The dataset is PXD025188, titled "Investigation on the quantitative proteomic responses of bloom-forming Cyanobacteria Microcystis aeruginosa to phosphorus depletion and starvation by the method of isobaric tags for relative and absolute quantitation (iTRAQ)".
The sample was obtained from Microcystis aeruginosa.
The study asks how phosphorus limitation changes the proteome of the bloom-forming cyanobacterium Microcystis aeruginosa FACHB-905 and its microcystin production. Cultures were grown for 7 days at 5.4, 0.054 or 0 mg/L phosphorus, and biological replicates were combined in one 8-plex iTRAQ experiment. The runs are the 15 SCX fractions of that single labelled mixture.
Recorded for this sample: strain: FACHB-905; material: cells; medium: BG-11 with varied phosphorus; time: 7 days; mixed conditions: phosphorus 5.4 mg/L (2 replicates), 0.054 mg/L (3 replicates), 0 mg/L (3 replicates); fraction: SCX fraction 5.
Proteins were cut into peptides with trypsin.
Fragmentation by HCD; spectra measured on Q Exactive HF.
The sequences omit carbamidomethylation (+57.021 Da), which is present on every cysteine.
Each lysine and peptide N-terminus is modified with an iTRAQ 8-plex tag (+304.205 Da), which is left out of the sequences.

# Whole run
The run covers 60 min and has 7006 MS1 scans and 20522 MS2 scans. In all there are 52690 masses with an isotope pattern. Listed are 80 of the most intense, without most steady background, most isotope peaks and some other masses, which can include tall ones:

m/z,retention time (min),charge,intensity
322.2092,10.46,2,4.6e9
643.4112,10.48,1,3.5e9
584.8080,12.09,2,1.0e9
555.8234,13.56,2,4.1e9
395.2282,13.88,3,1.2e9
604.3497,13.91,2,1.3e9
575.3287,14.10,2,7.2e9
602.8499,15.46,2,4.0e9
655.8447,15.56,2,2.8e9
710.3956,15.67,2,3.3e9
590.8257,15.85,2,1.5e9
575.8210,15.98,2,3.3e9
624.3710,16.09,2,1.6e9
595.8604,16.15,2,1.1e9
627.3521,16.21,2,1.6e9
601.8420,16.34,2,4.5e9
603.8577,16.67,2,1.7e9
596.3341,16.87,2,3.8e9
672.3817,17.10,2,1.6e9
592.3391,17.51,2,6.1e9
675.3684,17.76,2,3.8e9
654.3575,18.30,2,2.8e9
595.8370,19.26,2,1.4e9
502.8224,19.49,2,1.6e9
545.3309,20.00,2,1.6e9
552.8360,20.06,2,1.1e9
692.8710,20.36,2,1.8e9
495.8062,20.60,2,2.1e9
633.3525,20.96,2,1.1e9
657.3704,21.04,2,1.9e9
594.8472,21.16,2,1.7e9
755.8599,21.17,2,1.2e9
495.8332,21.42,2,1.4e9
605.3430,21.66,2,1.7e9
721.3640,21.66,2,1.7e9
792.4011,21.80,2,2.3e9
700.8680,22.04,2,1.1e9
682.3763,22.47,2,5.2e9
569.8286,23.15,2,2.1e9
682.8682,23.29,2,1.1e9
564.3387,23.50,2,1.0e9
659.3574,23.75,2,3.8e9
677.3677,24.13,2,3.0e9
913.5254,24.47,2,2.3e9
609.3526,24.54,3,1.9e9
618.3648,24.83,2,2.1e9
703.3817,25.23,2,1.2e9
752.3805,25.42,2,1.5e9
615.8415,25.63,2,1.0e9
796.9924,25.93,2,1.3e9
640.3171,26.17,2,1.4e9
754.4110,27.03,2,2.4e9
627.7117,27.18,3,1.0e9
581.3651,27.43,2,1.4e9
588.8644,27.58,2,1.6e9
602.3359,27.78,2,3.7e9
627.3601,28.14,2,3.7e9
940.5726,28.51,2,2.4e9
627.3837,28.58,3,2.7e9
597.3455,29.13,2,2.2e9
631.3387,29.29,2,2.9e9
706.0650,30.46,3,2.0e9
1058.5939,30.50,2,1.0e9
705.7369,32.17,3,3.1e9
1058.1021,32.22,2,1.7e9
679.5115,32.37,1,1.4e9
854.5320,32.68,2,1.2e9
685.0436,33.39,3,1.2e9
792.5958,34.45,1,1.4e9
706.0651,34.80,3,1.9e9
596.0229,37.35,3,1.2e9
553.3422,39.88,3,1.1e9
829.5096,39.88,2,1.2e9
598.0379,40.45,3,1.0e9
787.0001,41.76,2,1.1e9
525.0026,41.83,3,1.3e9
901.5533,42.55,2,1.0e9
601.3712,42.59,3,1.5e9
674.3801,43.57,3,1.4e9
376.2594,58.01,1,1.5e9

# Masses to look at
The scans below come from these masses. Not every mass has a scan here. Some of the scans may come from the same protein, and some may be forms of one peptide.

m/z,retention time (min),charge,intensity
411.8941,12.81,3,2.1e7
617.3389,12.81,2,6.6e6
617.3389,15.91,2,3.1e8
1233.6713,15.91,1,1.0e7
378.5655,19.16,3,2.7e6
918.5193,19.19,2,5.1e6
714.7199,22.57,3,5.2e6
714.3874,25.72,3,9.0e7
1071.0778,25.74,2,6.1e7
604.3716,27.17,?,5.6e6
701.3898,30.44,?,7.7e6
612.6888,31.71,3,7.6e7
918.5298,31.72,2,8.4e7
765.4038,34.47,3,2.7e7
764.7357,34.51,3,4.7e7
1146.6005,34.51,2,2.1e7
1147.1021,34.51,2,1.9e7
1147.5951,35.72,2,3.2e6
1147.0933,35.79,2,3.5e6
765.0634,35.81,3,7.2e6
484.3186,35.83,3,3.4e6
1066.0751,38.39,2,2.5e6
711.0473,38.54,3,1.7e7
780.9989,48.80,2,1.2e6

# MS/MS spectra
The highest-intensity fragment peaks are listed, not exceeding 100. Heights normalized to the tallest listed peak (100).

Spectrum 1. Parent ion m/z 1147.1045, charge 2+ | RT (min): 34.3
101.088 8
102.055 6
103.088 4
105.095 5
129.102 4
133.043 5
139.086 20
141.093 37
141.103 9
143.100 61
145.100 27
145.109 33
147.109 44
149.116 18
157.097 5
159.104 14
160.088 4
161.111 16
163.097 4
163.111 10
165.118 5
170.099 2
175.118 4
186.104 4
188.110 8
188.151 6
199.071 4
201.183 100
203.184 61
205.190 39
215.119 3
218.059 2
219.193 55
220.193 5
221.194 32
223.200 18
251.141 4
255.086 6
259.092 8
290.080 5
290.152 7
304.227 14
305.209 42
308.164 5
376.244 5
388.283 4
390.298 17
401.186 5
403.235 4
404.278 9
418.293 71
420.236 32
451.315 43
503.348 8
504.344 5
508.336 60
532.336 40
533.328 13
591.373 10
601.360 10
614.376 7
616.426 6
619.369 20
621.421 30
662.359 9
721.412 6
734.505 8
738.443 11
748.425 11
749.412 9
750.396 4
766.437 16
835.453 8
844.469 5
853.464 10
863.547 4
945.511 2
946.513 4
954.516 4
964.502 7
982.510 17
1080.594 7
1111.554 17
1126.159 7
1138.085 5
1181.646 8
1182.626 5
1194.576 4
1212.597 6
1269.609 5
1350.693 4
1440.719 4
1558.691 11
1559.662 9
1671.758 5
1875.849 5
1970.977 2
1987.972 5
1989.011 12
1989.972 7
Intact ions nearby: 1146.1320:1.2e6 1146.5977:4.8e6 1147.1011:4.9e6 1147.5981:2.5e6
Proposed peptide: LNSFSEETGCEILGK with an M+1 precursor, 99%
Protein: cysteine synthase (cysM, B0JSI1)
Ion assignments:
b1 418.293
y2 508.336
y1 451.315
tag ion 305.209
b2 532.336
y3 621.421
b3 619.369
b7 1111.554
a1 390.298
b6 982.510
b4 766.437
a4 738.443
b4-H2O 748.425
b11 1558.691
b5 853.464
b3-H2O 601.360
a3 591.373
b4-NH3 749.412
y8 1181.646
b5-H2O 835.453
y4 734.505
b6-H2O 964.502
y7 1080.594
b8 1212.597
imm. E 102.055
imm. C(cam) 133.043
a2 504.344
b9 1269.609
parent-NH3++ 1138.085
b12 1671.758
b8-H2O 1194.576
y5 863.547
a6 954.516

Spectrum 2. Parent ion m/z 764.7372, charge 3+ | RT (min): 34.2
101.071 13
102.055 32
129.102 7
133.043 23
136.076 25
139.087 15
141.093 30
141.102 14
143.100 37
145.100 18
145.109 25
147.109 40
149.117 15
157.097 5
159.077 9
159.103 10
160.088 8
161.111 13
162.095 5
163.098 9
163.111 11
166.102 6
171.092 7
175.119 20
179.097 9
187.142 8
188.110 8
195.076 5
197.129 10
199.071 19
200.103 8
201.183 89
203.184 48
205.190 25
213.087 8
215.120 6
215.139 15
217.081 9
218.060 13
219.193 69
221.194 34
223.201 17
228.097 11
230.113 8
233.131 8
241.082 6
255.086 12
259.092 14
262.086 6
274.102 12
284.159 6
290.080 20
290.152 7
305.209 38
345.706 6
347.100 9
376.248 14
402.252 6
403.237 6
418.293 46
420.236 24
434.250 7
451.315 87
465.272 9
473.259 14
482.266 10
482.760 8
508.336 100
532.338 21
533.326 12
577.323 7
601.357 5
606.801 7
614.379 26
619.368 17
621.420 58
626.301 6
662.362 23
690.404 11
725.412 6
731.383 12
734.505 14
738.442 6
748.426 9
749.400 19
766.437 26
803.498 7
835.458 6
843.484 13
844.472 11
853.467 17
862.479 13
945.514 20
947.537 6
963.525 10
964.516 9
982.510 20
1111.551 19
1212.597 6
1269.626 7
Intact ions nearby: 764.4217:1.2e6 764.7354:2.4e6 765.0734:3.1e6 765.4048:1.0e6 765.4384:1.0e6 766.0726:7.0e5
Proposed peptide: LNSFSEETGCEILGK, 99%
Protein: cysteine synthase (cysM, B0JSI1)
Ion assignments:
y2 508.336
y1 451.315
y3 621.420
b1 418.293
tag ion 305.209
imm. E 102.055
b4 766.437
imm. C(cam) 133.043
b2 532.338
b6 982.510
b7 1111.551
b3 619.368
b5 853.467
y4 734.505
b4-H2O 748.426
int. GCE 347.100
b9 1269.626
b8 1212.597
b5-H2O 835.458
a4 738.442
b3-H2O 601.357
Further peaks fit a co-eluting peptide: DLESLTLTGDVTQYK, charge 3, m/z 764.42; its peaks: y2 614.379, b3 662.362, y4 843.484, b5 862.479, b6 963.525

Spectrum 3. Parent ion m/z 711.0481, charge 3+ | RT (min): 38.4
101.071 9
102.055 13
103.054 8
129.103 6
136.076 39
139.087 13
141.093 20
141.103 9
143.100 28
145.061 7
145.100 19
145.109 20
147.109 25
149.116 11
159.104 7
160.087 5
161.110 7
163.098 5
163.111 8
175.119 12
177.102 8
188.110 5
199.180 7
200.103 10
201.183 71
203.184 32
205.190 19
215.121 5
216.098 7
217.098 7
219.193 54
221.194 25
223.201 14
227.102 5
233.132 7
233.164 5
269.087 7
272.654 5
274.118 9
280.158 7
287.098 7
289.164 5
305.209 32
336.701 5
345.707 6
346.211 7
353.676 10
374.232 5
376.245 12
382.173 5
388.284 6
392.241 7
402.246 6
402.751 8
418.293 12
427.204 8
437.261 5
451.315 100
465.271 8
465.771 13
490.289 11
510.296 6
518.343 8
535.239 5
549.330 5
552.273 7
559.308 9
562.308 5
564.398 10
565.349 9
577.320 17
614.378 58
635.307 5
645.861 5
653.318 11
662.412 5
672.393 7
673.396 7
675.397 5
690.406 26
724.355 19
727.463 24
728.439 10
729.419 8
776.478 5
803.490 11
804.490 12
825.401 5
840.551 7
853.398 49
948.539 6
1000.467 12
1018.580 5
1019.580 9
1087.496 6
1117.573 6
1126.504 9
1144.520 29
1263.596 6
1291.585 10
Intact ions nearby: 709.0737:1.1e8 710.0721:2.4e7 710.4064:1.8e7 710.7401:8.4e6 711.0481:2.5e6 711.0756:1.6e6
Proposed peptide: SCTAEFSGFLLYK, 99%
Protein: Magnesium-protoporphyrin IX monomethyl ester [oxidative] cyclase (acsF, B0JQ22)
Ion assignments:
y1 451.315
y2 614.378
b5 853.398
imm. Y 136.076
tag ion 305.209
b8 1144.520
y3 727.463
b4 724.355
imm. E 102.055
b6 1000.467
b3 653.318
b9 1291.585
b8-H2O 1126.504
b2 552.273
y4 840.551
b1 392.241
a9 1263.596
b7 1087.496
b3-H2O 635.307
a5 825.401

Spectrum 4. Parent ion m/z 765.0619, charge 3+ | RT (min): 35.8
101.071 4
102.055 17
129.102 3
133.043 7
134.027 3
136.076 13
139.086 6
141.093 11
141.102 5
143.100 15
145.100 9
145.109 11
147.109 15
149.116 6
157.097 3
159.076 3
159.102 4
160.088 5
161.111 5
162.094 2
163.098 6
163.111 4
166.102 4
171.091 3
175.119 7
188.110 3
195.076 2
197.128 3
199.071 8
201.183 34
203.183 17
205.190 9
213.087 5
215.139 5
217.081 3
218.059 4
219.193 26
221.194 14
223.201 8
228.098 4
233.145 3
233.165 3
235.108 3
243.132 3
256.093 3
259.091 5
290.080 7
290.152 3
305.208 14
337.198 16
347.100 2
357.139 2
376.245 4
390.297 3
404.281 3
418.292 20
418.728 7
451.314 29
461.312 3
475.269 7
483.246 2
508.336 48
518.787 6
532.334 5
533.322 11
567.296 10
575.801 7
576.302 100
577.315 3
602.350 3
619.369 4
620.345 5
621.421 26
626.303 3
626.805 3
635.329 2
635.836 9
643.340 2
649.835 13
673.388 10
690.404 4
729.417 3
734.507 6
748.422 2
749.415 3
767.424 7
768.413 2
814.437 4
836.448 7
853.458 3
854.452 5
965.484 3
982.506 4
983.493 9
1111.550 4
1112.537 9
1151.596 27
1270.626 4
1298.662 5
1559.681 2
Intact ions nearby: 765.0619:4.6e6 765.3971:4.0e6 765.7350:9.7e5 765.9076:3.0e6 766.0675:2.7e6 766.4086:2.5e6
Against scan 2, this peptide measures about 0.97 Da heavier. Shared peaks include that scan's b1, y1, y2, y3 and y4. Shifted by that mass: scan 2's b2 to 533.322, b3 to 620.345, b4 to 767.424, b5 to 854.452, b6 to 983.493.
Proposed peptide: LN(deam)SFSEETGCEILGK, 95%
Protein: cysteine synthase (cysM, B0JSI1)
Ion assignments:
y2 508.336
y1 451.314
y3 621.421
b1 418.292
imm. E 102.055
b2 533.322
b6 983.493
b7 1112.537
b5-H2O 836.448
imm. C(cam) 133.043
b4 767.424
y4 734.507
b5 854.452
b3 620.345
b9 1270.626
b4-H2O 749.415
b3-H2O 602.350
b6-H2O 965.484
a1 390.297
int. GCE 347.100
b11 1559.681

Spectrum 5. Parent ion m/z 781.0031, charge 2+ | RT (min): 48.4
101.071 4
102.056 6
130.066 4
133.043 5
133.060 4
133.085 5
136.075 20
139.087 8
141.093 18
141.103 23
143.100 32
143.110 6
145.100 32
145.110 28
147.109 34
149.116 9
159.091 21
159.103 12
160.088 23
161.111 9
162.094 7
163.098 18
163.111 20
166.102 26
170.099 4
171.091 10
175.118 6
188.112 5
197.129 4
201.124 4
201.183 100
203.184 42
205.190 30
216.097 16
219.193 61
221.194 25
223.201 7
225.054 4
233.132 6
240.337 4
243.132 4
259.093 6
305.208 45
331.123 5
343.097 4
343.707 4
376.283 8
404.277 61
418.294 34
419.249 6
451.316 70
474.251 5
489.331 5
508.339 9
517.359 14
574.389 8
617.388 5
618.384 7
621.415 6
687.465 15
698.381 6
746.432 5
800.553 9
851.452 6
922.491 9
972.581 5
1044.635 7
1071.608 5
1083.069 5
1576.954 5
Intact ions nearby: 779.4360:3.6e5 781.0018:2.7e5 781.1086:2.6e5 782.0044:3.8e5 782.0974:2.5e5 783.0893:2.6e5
Proposed peptide: VLGLLFYK, 98%
Protein: Ornithine carbamoyltransferase (argF, B0JGG6)
Ion assignments:
y1 451.316
b1 404.277
tag ion 305.208
imm. Y 136.075
b4 687.465
b2 517.359
b5 800.553
a1 376.283
b3 574.389
y6 1044.635

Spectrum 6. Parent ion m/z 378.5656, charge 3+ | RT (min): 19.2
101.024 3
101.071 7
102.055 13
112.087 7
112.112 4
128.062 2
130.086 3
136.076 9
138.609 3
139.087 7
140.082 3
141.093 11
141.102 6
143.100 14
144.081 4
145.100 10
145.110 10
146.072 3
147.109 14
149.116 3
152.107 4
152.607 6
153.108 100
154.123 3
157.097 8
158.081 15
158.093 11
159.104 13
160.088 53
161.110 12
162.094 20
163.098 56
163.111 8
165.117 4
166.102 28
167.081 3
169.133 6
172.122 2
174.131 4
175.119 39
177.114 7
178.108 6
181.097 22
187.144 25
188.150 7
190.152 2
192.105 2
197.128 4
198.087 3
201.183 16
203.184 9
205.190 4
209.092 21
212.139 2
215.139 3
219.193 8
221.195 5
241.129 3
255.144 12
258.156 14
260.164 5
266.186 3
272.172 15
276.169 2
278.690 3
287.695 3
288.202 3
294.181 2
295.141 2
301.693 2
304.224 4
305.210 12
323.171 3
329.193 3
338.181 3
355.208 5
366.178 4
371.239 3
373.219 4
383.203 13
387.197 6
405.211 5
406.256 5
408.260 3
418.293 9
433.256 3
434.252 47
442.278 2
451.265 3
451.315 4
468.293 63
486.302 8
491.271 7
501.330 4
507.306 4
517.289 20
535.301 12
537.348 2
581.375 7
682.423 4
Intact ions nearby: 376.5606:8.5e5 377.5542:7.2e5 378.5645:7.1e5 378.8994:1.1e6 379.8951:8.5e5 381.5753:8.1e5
Proposed peptide: ETILTPR, 90%
Protein: Magnesium-protoporphyrin IX monomethyl ester [oxidative] cyclase (acsF, B0JQ22)
Ion assignments:
y4-H2O 468.293
b1 434.252
y1 175.119
b2-H2O 517.289
y2 272.172
imm. E 102.055
y2-NH3 255.144
tag ion 305.210
b2 535.301
y1-NH3 158.093
y4 486.302
y5-H2O 581.375
imm. R-NH3 112.087
y3-H2O++ 178.108
y3-H2O 355.208
a1 406.256
y6-H2O 682.423
a2 507.306
y3 373.219

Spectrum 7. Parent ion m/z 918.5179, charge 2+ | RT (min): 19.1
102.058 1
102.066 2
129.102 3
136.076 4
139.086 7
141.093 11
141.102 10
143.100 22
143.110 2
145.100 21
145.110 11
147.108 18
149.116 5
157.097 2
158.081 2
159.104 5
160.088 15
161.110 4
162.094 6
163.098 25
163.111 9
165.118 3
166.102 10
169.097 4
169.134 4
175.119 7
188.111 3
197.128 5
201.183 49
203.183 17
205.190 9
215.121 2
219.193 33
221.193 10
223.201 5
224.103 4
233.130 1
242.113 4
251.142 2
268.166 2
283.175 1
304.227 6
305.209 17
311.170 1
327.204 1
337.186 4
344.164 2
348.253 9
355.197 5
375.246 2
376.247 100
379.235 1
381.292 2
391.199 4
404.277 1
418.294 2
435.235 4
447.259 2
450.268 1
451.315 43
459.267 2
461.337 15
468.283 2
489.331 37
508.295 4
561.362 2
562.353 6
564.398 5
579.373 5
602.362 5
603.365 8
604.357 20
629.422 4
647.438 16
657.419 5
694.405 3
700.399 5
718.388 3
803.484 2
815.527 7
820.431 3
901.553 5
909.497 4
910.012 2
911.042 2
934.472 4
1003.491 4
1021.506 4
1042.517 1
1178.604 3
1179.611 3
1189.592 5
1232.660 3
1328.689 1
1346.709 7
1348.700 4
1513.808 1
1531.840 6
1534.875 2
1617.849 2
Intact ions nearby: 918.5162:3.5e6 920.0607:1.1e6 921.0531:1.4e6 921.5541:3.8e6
Proposed peptide: AIDSENSPAPVK, 99%
Protein: Magnesium-protoporphyrin IX monomethyl ester [oxidative] cyclase (acsF, B0JQ22)
Ion assignments:
b1 376.247
y1 451.315
b2 489.331
b3 604.357
tag ion 305.209
y3 647.438
a2 461.337
a1 348.253
y5 815.527
b9 1189.592
b6 934.472
y3-H2O 629.422
b7 1021.506
b7-H2O 1003.491
b5 820.431
y9 1232.660
int. APV 268.166

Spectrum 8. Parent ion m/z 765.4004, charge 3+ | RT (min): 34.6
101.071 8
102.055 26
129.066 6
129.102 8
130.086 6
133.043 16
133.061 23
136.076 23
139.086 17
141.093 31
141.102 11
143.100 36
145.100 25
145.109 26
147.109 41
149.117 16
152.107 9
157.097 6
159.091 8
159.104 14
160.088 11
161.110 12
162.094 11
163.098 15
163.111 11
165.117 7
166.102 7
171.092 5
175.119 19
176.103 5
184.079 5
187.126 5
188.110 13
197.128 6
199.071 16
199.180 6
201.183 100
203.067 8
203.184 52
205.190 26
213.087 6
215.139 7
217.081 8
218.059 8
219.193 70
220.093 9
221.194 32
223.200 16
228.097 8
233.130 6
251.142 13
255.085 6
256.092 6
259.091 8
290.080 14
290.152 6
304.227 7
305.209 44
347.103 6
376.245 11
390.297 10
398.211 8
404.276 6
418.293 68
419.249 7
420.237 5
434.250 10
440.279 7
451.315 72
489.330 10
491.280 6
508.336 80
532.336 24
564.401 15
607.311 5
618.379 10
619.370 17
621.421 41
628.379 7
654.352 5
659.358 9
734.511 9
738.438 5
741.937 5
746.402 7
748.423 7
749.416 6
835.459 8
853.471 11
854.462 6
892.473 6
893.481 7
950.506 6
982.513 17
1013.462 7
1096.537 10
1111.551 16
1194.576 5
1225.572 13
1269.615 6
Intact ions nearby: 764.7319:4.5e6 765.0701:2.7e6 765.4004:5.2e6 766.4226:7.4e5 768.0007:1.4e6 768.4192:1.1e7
Proposed peptide: LNSFSEETGCEILGK with an M+2 precursor, 99%
Protein: cysteine synthase (cysM, B0JSI1)
Ion assignments:
y2 508.336
y1 451.315
b1 418.293
tag ion 305.209
y3 621.421
imm. E 102.055
b2 532.336
b3 619.370
b6 982.513
imm. C(cam) 133.043
b7 1111.551
b5 853.471
a1 390.297
y4 734.511
b5-H2O 835.459
b4-H2O 748.423
int. GCE 347.103
b9 1269.615
b4-NH3 749.416
b8-H2O 1194.576

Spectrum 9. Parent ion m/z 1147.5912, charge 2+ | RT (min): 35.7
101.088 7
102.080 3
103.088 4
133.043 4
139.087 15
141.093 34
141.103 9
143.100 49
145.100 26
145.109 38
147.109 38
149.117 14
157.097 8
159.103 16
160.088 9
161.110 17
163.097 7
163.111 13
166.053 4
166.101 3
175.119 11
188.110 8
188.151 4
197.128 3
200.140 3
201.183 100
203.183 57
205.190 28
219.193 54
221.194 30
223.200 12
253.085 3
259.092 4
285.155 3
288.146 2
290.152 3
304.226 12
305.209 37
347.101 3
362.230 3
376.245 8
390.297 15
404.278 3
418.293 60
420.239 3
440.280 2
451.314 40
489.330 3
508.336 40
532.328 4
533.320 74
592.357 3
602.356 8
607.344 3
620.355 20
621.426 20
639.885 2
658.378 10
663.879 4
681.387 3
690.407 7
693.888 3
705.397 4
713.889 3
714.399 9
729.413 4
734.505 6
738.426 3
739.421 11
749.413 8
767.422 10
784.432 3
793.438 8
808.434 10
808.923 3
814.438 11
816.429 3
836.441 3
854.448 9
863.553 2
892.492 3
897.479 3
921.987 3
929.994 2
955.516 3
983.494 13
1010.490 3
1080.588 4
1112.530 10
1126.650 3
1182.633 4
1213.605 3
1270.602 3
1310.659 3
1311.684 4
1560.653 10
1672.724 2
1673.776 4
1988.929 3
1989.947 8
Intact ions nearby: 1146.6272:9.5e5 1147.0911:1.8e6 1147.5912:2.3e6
Proposed peptide: LN(deam)SFSEETGCEILGK with an M+1 precursor, 90%
Protein: cysteine synthase (cysM, B0JSI1)
Ion assignments:
b2 533.320
b1 418.293
y2 508.336
y1 451.314
tag ion 305.209
y3 621.426
b3 620.355
a1 390.297
b6 983.494
a4 739.421
b7 1112.530
b4 767.422
b5 854.448
b4-H2O 749.413
y4 734.505
y7 1080.588
imm. C(cam) 133.043
y9 1310.659
b9 1270.602
a3 592.357
b8 1213.605
b5-H2O 836.441
int. GCE 347.101
b12 1672.724
y5 863.553

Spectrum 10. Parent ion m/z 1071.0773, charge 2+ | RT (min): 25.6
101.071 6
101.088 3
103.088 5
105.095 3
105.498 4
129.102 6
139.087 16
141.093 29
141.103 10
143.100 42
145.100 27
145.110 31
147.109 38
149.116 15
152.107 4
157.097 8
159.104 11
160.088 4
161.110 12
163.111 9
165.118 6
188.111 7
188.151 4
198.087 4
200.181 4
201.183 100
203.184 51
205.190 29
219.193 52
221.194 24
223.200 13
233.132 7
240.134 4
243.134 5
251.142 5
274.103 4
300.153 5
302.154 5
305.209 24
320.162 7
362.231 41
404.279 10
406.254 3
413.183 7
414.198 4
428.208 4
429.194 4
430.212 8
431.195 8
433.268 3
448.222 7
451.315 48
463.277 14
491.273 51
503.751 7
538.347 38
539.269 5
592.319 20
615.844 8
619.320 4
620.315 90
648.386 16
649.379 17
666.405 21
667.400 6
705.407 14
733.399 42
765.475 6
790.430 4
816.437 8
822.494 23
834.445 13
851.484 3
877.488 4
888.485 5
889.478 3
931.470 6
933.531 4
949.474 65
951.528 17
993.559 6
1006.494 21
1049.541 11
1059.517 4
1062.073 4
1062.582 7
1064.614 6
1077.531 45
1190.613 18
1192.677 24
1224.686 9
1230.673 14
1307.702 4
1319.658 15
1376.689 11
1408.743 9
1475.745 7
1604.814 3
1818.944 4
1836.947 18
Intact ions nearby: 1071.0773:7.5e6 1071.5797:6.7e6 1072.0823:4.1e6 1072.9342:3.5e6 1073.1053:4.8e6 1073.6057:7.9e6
Proposed peptide: GEEITDGAIEGVQSK, 99%
Protein: Ornithine carbamoyltransferase (argF, B0JGG6)
Ion assignments:
b3 620.315
b6 949.474
b2 491.273
y1 451.315
b8 1077.531
b4 733.399
b1 362.231
y2 538.347
tag ion 305.209
y9 1192.677
y5 822.494
b7 1006.494
y3 666.405
a3 592.319
b9 1190.613
y6 951.528
y3-NH3 649.379
b10 1319.658
a2 463.277
a4 705.407
b5 834.445
b11 1376.689
a8 1049.541
y11 1408.743
b5-H2O 816.437
int. GV 157.097
parent-H2O++ iso1 1062.582
b12 1475.745
y7 1064.614
imm. Q 101.071
y4 765.475
b6-H2O 931.470
int. GV-CO 129.102
int. EI 243.134
int. IEG 300.153
parent-H2O++ 1062.073
int. TDG 274.103
y10 1307.702
int. EGVQ 414.198
y6-H2O 933.531
b8-H2O 1059.517

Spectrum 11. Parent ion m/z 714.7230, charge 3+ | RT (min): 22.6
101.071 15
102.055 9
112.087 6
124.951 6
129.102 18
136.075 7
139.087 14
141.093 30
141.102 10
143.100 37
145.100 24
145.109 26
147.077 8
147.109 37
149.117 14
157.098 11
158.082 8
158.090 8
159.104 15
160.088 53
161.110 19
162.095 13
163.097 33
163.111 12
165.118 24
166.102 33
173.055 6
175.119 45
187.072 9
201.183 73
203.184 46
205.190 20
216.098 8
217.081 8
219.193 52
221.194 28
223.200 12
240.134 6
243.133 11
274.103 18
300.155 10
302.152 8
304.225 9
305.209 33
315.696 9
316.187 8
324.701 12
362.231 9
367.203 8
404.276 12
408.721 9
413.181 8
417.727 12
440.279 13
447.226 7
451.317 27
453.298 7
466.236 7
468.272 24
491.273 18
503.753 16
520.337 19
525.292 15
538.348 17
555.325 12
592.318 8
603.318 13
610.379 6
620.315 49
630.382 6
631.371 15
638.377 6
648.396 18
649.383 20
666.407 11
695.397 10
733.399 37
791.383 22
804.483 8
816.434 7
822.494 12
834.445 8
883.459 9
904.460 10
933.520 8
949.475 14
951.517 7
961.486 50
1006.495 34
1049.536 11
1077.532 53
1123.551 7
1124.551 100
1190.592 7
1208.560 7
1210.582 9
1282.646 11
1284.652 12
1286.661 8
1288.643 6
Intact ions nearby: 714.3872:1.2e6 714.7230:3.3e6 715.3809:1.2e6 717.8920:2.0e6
Proposed peptide: GEEITDGAIEGVQSK with an M+1 precursor, 99%
Protein: Ornithine carbamoyltransferase (argF, B0JGG6)
Ion assignments:
b8 1077.532
b3 620.315
b4 733.399
b7 1006.495
tag ion 305.209
y1 451.317
y3-NH3 649.383
y2-H2O 520.337
b2 491.273
y3-H2O 648.396
int. TDG 274.103
y2 538.348
imm. Q 101.071
b6 949.475
y3-H2O++ 324.701
y5 822.494
a8 1049.536
y3 666.407
int. IEG 300.155
imm. E 102.055
b1 362.231
b5 834.445
y6-H2O 933.520
a3 592.318
y5-H2O 804.483
b5-H2O 816.434

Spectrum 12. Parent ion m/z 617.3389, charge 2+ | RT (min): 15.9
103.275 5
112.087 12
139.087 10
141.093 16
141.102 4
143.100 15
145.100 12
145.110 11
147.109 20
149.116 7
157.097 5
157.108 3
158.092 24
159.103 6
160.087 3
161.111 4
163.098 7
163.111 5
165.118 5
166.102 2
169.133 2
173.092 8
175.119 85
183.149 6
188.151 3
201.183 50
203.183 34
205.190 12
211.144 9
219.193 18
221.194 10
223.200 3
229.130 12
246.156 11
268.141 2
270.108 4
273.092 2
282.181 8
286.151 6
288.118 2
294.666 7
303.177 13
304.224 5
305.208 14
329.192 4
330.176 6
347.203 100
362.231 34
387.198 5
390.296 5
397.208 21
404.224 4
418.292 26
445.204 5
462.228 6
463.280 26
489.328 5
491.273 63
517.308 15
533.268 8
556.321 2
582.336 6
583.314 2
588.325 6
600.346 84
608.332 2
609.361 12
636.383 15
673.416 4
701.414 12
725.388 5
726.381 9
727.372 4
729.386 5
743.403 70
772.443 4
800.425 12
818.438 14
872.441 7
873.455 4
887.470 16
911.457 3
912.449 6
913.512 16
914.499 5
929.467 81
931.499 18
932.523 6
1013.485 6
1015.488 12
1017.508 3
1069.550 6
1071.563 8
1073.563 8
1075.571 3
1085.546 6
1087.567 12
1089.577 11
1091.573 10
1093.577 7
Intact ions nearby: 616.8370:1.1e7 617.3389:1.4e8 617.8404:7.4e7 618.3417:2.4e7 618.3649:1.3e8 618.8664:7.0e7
Proposed peptide: GEPLADTAR, 99%
Protein: Ornithine carbamoyltransferase (argF, B0JGG6)
Ion assignments:
y3 347.203
y1 175.119
y7 743.403
b2 491.273
b1 362.231
a2 463.280
y1-NH3 158.092
int. PLAD 397.208
b6 887.470
b4 701.414
y2-NH3 229.130
imm. R-NH3 112.087
y2 246.156
y7-NH3 726.381
y5 533.268
int. PLA 282.181
y8 872.441
y4 462.228
b3 588.325
y3-NH3 330.176
y7-H2O 725.388
y4-NH3 445.204
a4 673.416
int. ADT-H2O 270.108
y3-H2O 329.192
b5 772.443
y1-H2O 157.108
parent-H2O++ 608.332
int. ADT 288.118

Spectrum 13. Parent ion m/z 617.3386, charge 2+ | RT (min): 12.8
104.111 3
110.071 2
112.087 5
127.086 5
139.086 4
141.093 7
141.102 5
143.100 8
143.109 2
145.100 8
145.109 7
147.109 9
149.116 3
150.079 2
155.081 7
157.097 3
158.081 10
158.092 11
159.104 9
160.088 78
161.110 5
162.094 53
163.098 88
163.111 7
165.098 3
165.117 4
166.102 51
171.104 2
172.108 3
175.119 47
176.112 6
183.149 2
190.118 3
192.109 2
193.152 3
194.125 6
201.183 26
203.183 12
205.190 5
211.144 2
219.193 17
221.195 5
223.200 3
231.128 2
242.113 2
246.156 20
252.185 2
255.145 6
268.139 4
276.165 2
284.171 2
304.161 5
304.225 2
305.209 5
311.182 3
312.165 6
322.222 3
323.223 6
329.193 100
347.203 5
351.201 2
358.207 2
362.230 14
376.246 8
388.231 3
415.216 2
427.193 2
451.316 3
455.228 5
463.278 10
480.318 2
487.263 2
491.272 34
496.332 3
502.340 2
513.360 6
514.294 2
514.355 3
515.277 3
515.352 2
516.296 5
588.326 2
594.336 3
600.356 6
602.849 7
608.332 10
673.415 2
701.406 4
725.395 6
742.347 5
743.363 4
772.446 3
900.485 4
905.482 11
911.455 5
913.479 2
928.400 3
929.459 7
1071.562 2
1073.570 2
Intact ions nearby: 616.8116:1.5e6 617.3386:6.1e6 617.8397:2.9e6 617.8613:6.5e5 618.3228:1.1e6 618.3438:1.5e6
Same precursor as scan 12, but 3 min earlier. Shared peaks include scan 12's b1, b2, b3, b4, b5, y1, y2 and y3.
Proposed peptide: GEPLADTAR, 99%
Protein: Ornithine carbamoyltransferase (argF, B0JGG6)
Ion assignments:
y3-H2O 329.193
y1 175.119
b2 491.272
y2 246.156
b1 362.230
y1-NH3 158.092
a2 463.278
parent-H2O++ 608.332
y7-H2O 725.395
imm. R-NH3 112.087
y3 347.203
tag ion 305.209
b4 701.406
b5 772.446
a4 673.415
b3 588.326

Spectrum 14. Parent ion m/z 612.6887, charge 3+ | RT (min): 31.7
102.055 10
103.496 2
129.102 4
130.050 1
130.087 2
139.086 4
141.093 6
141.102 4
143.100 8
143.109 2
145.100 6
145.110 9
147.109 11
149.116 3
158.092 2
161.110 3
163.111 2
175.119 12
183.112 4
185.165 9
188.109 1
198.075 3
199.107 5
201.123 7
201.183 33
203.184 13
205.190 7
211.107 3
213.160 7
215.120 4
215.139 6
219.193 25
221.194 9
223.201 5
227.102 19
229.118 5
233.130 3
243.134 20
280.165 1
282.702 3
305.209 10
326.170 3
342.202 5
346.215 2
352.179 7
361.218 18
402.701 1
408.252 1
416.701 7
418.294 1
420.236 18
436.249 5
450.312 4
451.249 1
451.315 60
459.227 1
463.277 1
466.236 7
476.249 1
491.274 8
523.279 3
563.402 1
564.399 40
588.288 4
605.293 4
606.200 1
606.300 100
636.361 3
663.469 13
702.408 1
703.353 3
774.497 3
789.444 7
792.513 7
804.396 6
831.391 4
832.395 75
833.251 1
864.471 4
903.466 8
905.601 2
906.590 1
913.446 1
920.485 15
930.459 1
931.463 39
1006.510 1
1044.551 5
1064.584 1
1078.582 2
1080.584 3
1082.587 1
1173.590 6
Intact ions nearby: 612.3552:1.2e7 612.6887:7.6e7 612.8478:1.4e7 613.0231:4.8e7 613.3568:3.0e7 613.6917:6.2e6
Proposed peptide: DADPEVLEVLK, 99%
Protein: Porphobilinogen deaminase (hemC, B0JSD2)
Ion assignments:
b3 606.300
b5 832.395
y1 451.315
y2 564.399
b6 931.463
int. LE 243.134
int. PE 227.102
b1 420.236
y3 663.469
imm. E 102.055
tag ion 305.209
int. VL-CO 185.165
b2 491.274
a6 903.466
int. VL 213.160
int. EV-CO 201.123
y4 792.513
int. LE-CO 215.139
a5 804.396
b8 1173.590
b7 1044.551
int. PE-CO 199.107
int. EVL 342.202
int. EV 229.118
b3-H2O 588.288
b4 703.353
int. PEV 326.170
y2++ 282.702
y4-H2O 774.497
int. EV-H2O 211.107
y5 905.601
b6-H2O 913.446
a2 463.277

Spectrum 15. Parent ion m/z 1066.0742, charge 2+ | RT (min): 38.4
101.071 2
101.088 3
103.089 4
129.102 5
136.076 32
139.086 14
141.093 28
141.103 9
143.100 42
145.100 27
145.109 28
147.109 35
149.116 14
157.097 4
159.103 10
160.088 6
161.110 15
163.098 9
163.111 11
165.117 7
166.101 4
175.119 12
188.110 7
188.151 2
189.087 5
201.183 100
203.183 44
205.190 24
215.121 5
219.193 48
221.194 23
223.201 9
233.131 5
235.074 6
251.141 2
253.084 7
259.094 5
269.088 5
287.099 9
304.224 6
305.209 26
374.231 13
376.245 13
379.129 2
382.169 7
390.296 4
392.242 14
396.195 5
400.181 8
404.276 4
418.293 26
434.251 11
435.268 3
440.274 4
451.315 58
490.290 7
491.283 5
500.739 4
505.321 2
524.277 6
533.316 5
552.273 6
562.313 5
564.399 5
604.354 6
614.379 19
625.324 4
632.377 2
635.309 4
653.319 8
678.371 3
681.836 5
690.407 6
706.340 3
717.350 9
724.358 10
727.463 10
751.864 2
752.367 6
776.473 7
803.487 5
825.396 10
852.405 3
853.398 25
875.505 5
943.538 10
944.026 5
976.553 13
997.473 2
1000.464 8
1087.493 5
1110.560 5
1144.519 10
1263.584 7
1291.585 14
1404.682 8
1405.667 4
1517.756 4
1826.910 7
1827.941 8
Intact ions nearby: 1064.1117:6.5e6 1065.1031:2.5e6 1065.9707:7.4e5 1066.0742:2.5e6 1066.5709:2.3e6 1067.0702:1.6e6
Same neutral mass as scan 3, in a different charge state and at about the same time. Recurring here: scan 3's b5, b6, b7, b8, b9, y1, y2 and y3.
Proposed peptide: SCTAEFSGFLLYK, 90%
Protein: Magnesium-protoporphyrin IX monomethyl ester [oxidative] cyclase (acsF, B0JQ22)
Ion assignments:
y1 451.315
imm. Y 136.076
tag ion 305.209
b5 853.398
y2 614.379
b1 392.242
b9 1291.585
b8 1144.519
b4 724.358
y3 727.463
b10 1404.682
b3 653.319
b6 1000.464
a9 1263.584
b2 552.273
a2 524.277
b7 1087.493
a3 625.324
b11 1517.756
b3-H2O 635.309
b4-H2O 706.340

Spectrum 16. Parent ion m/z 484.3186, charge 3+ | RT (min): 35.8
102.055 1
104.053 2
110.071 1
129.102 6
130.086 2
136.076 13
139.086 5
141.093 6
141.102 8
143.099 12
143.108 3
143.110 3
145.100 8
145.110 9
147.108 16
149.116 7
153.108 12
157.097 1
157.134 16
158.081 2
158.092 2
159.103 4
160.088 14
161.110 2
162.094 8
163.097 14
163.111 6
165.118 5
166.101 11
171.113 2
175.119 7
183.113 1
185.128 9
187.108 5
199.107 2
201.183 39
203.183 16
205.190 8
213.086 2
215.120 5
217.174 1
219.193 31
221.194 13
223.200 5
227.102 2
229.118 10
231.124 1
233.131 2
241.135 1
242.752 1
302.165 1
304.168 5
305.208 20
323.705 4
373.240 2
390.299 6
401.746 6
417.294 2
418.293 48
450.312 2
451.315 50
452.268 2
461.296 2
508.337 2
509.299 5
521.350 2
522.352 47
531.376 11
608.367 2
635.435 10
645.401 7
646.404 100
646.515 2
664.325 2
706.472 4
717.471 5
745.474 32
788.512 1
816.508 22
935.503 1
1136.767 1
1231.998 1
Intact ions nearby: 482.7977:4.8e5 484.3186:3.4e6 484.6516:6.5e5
Proposed peptide: ILDVALAK, 99%
Protein: Porphobilinogen deaminase (hemC, B0JSD2)
Ion assignments:
b3 646.404
y1 451.315
b1 418.293
y2 522.352
b4 745.474
b5 816.508
tag ion 305.208
int. AL-CO 157.134
b2 531.376
int. LD 229.118
y3 635.435
int. AL 185.128
a1 390.299
y4 706.472
y6-NH3++ 452.268
int. VA 171.113
y5-NH3 788.512

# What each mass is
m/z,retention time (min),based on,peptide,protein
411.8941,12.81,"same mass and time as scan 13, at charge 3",GEPLADTAR,argF
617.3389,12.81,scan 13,GEPLADTAR,argF
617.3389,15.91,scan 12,GEPLADTAR,argF
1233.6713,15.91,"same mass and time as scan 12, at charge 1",GEPLADTAR,argF
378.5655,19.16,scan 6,ETILTPR,acsF
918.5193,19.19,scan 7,AIDSENSPAPVK,acsF
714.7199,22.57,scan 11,GEEITDGAIEGVQSK with an M+1 precursor,argF
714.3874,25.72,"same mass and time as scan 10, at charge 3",GEEITDGAIEGVQSK,argF
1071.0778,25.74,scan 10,GEEITDGAIEGVQSK,argF
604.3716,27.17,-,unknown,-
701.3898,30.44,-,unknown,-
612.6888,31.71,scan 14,DADPEVLEVLK,hemC
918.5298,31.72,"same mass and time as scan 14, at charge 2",DADPEVLEVLK,hemC
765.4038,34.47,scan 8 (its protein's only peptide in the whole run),LNSFSEETGCEILGK with an M+2 precursor,cysM (rests on one peptide)
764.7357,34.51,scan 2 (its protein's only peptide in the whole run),LNSFSEETGCEILGK,cysM (rests on one peptide)
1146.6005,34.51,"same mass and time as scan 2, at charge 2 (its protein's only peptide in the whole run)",LNSFSEETGCEILGK,cysM (rests on one peptide)
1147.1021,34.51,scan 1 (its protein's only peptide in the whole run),LNSFSEETGCEILGK with an M+1 precursor,cysM (rests on one peptide)
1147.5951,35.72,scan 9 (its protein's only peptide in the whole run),LN(deam)SFSEETGCEILGK with an M+1 precursor,cysM (rests on one peptide)
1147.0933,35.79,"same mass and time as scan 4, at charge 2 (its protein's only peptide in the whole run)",LN(deam)SFSEETGCEILGK,cysM (rests on one peptide)
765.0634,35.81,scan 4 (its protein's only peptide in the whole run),LN(deam)SFSEETGCEILGK,cysM (rests on one peptide)
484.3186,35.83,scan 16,ILDVALAK,hemC
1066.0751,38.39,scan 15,SCTAEFSGFLLYK,acsF
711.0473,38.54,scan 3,SCTAEFSGFLLYK,acsF
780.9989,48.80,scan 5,VLGLLFYK,argF

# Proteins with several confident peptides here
- Scans 3, 6, 7 and 15: 3 peptides of Magnesium-protoporphyrin IX monomethyl ester [oxidative] cyclase (acsF, B0JQ22). These scans cover residues 23-29, 94-106 and 313-324 of its 358 residues.
- Scans 5, 10, 11, 12 and 13: 3 peptides of Ornithine carbamoyltransferase (argF, B0JGG6). These scans cover residues 43-50, 83-91 and 271-285 of its 308 residues.
- Scans 14 and 16: 2 peptides of Porphobilinogen deaminase (hemC, B0JSD2). These scans cover residues 52-59 and 214-224 of its 319 residues.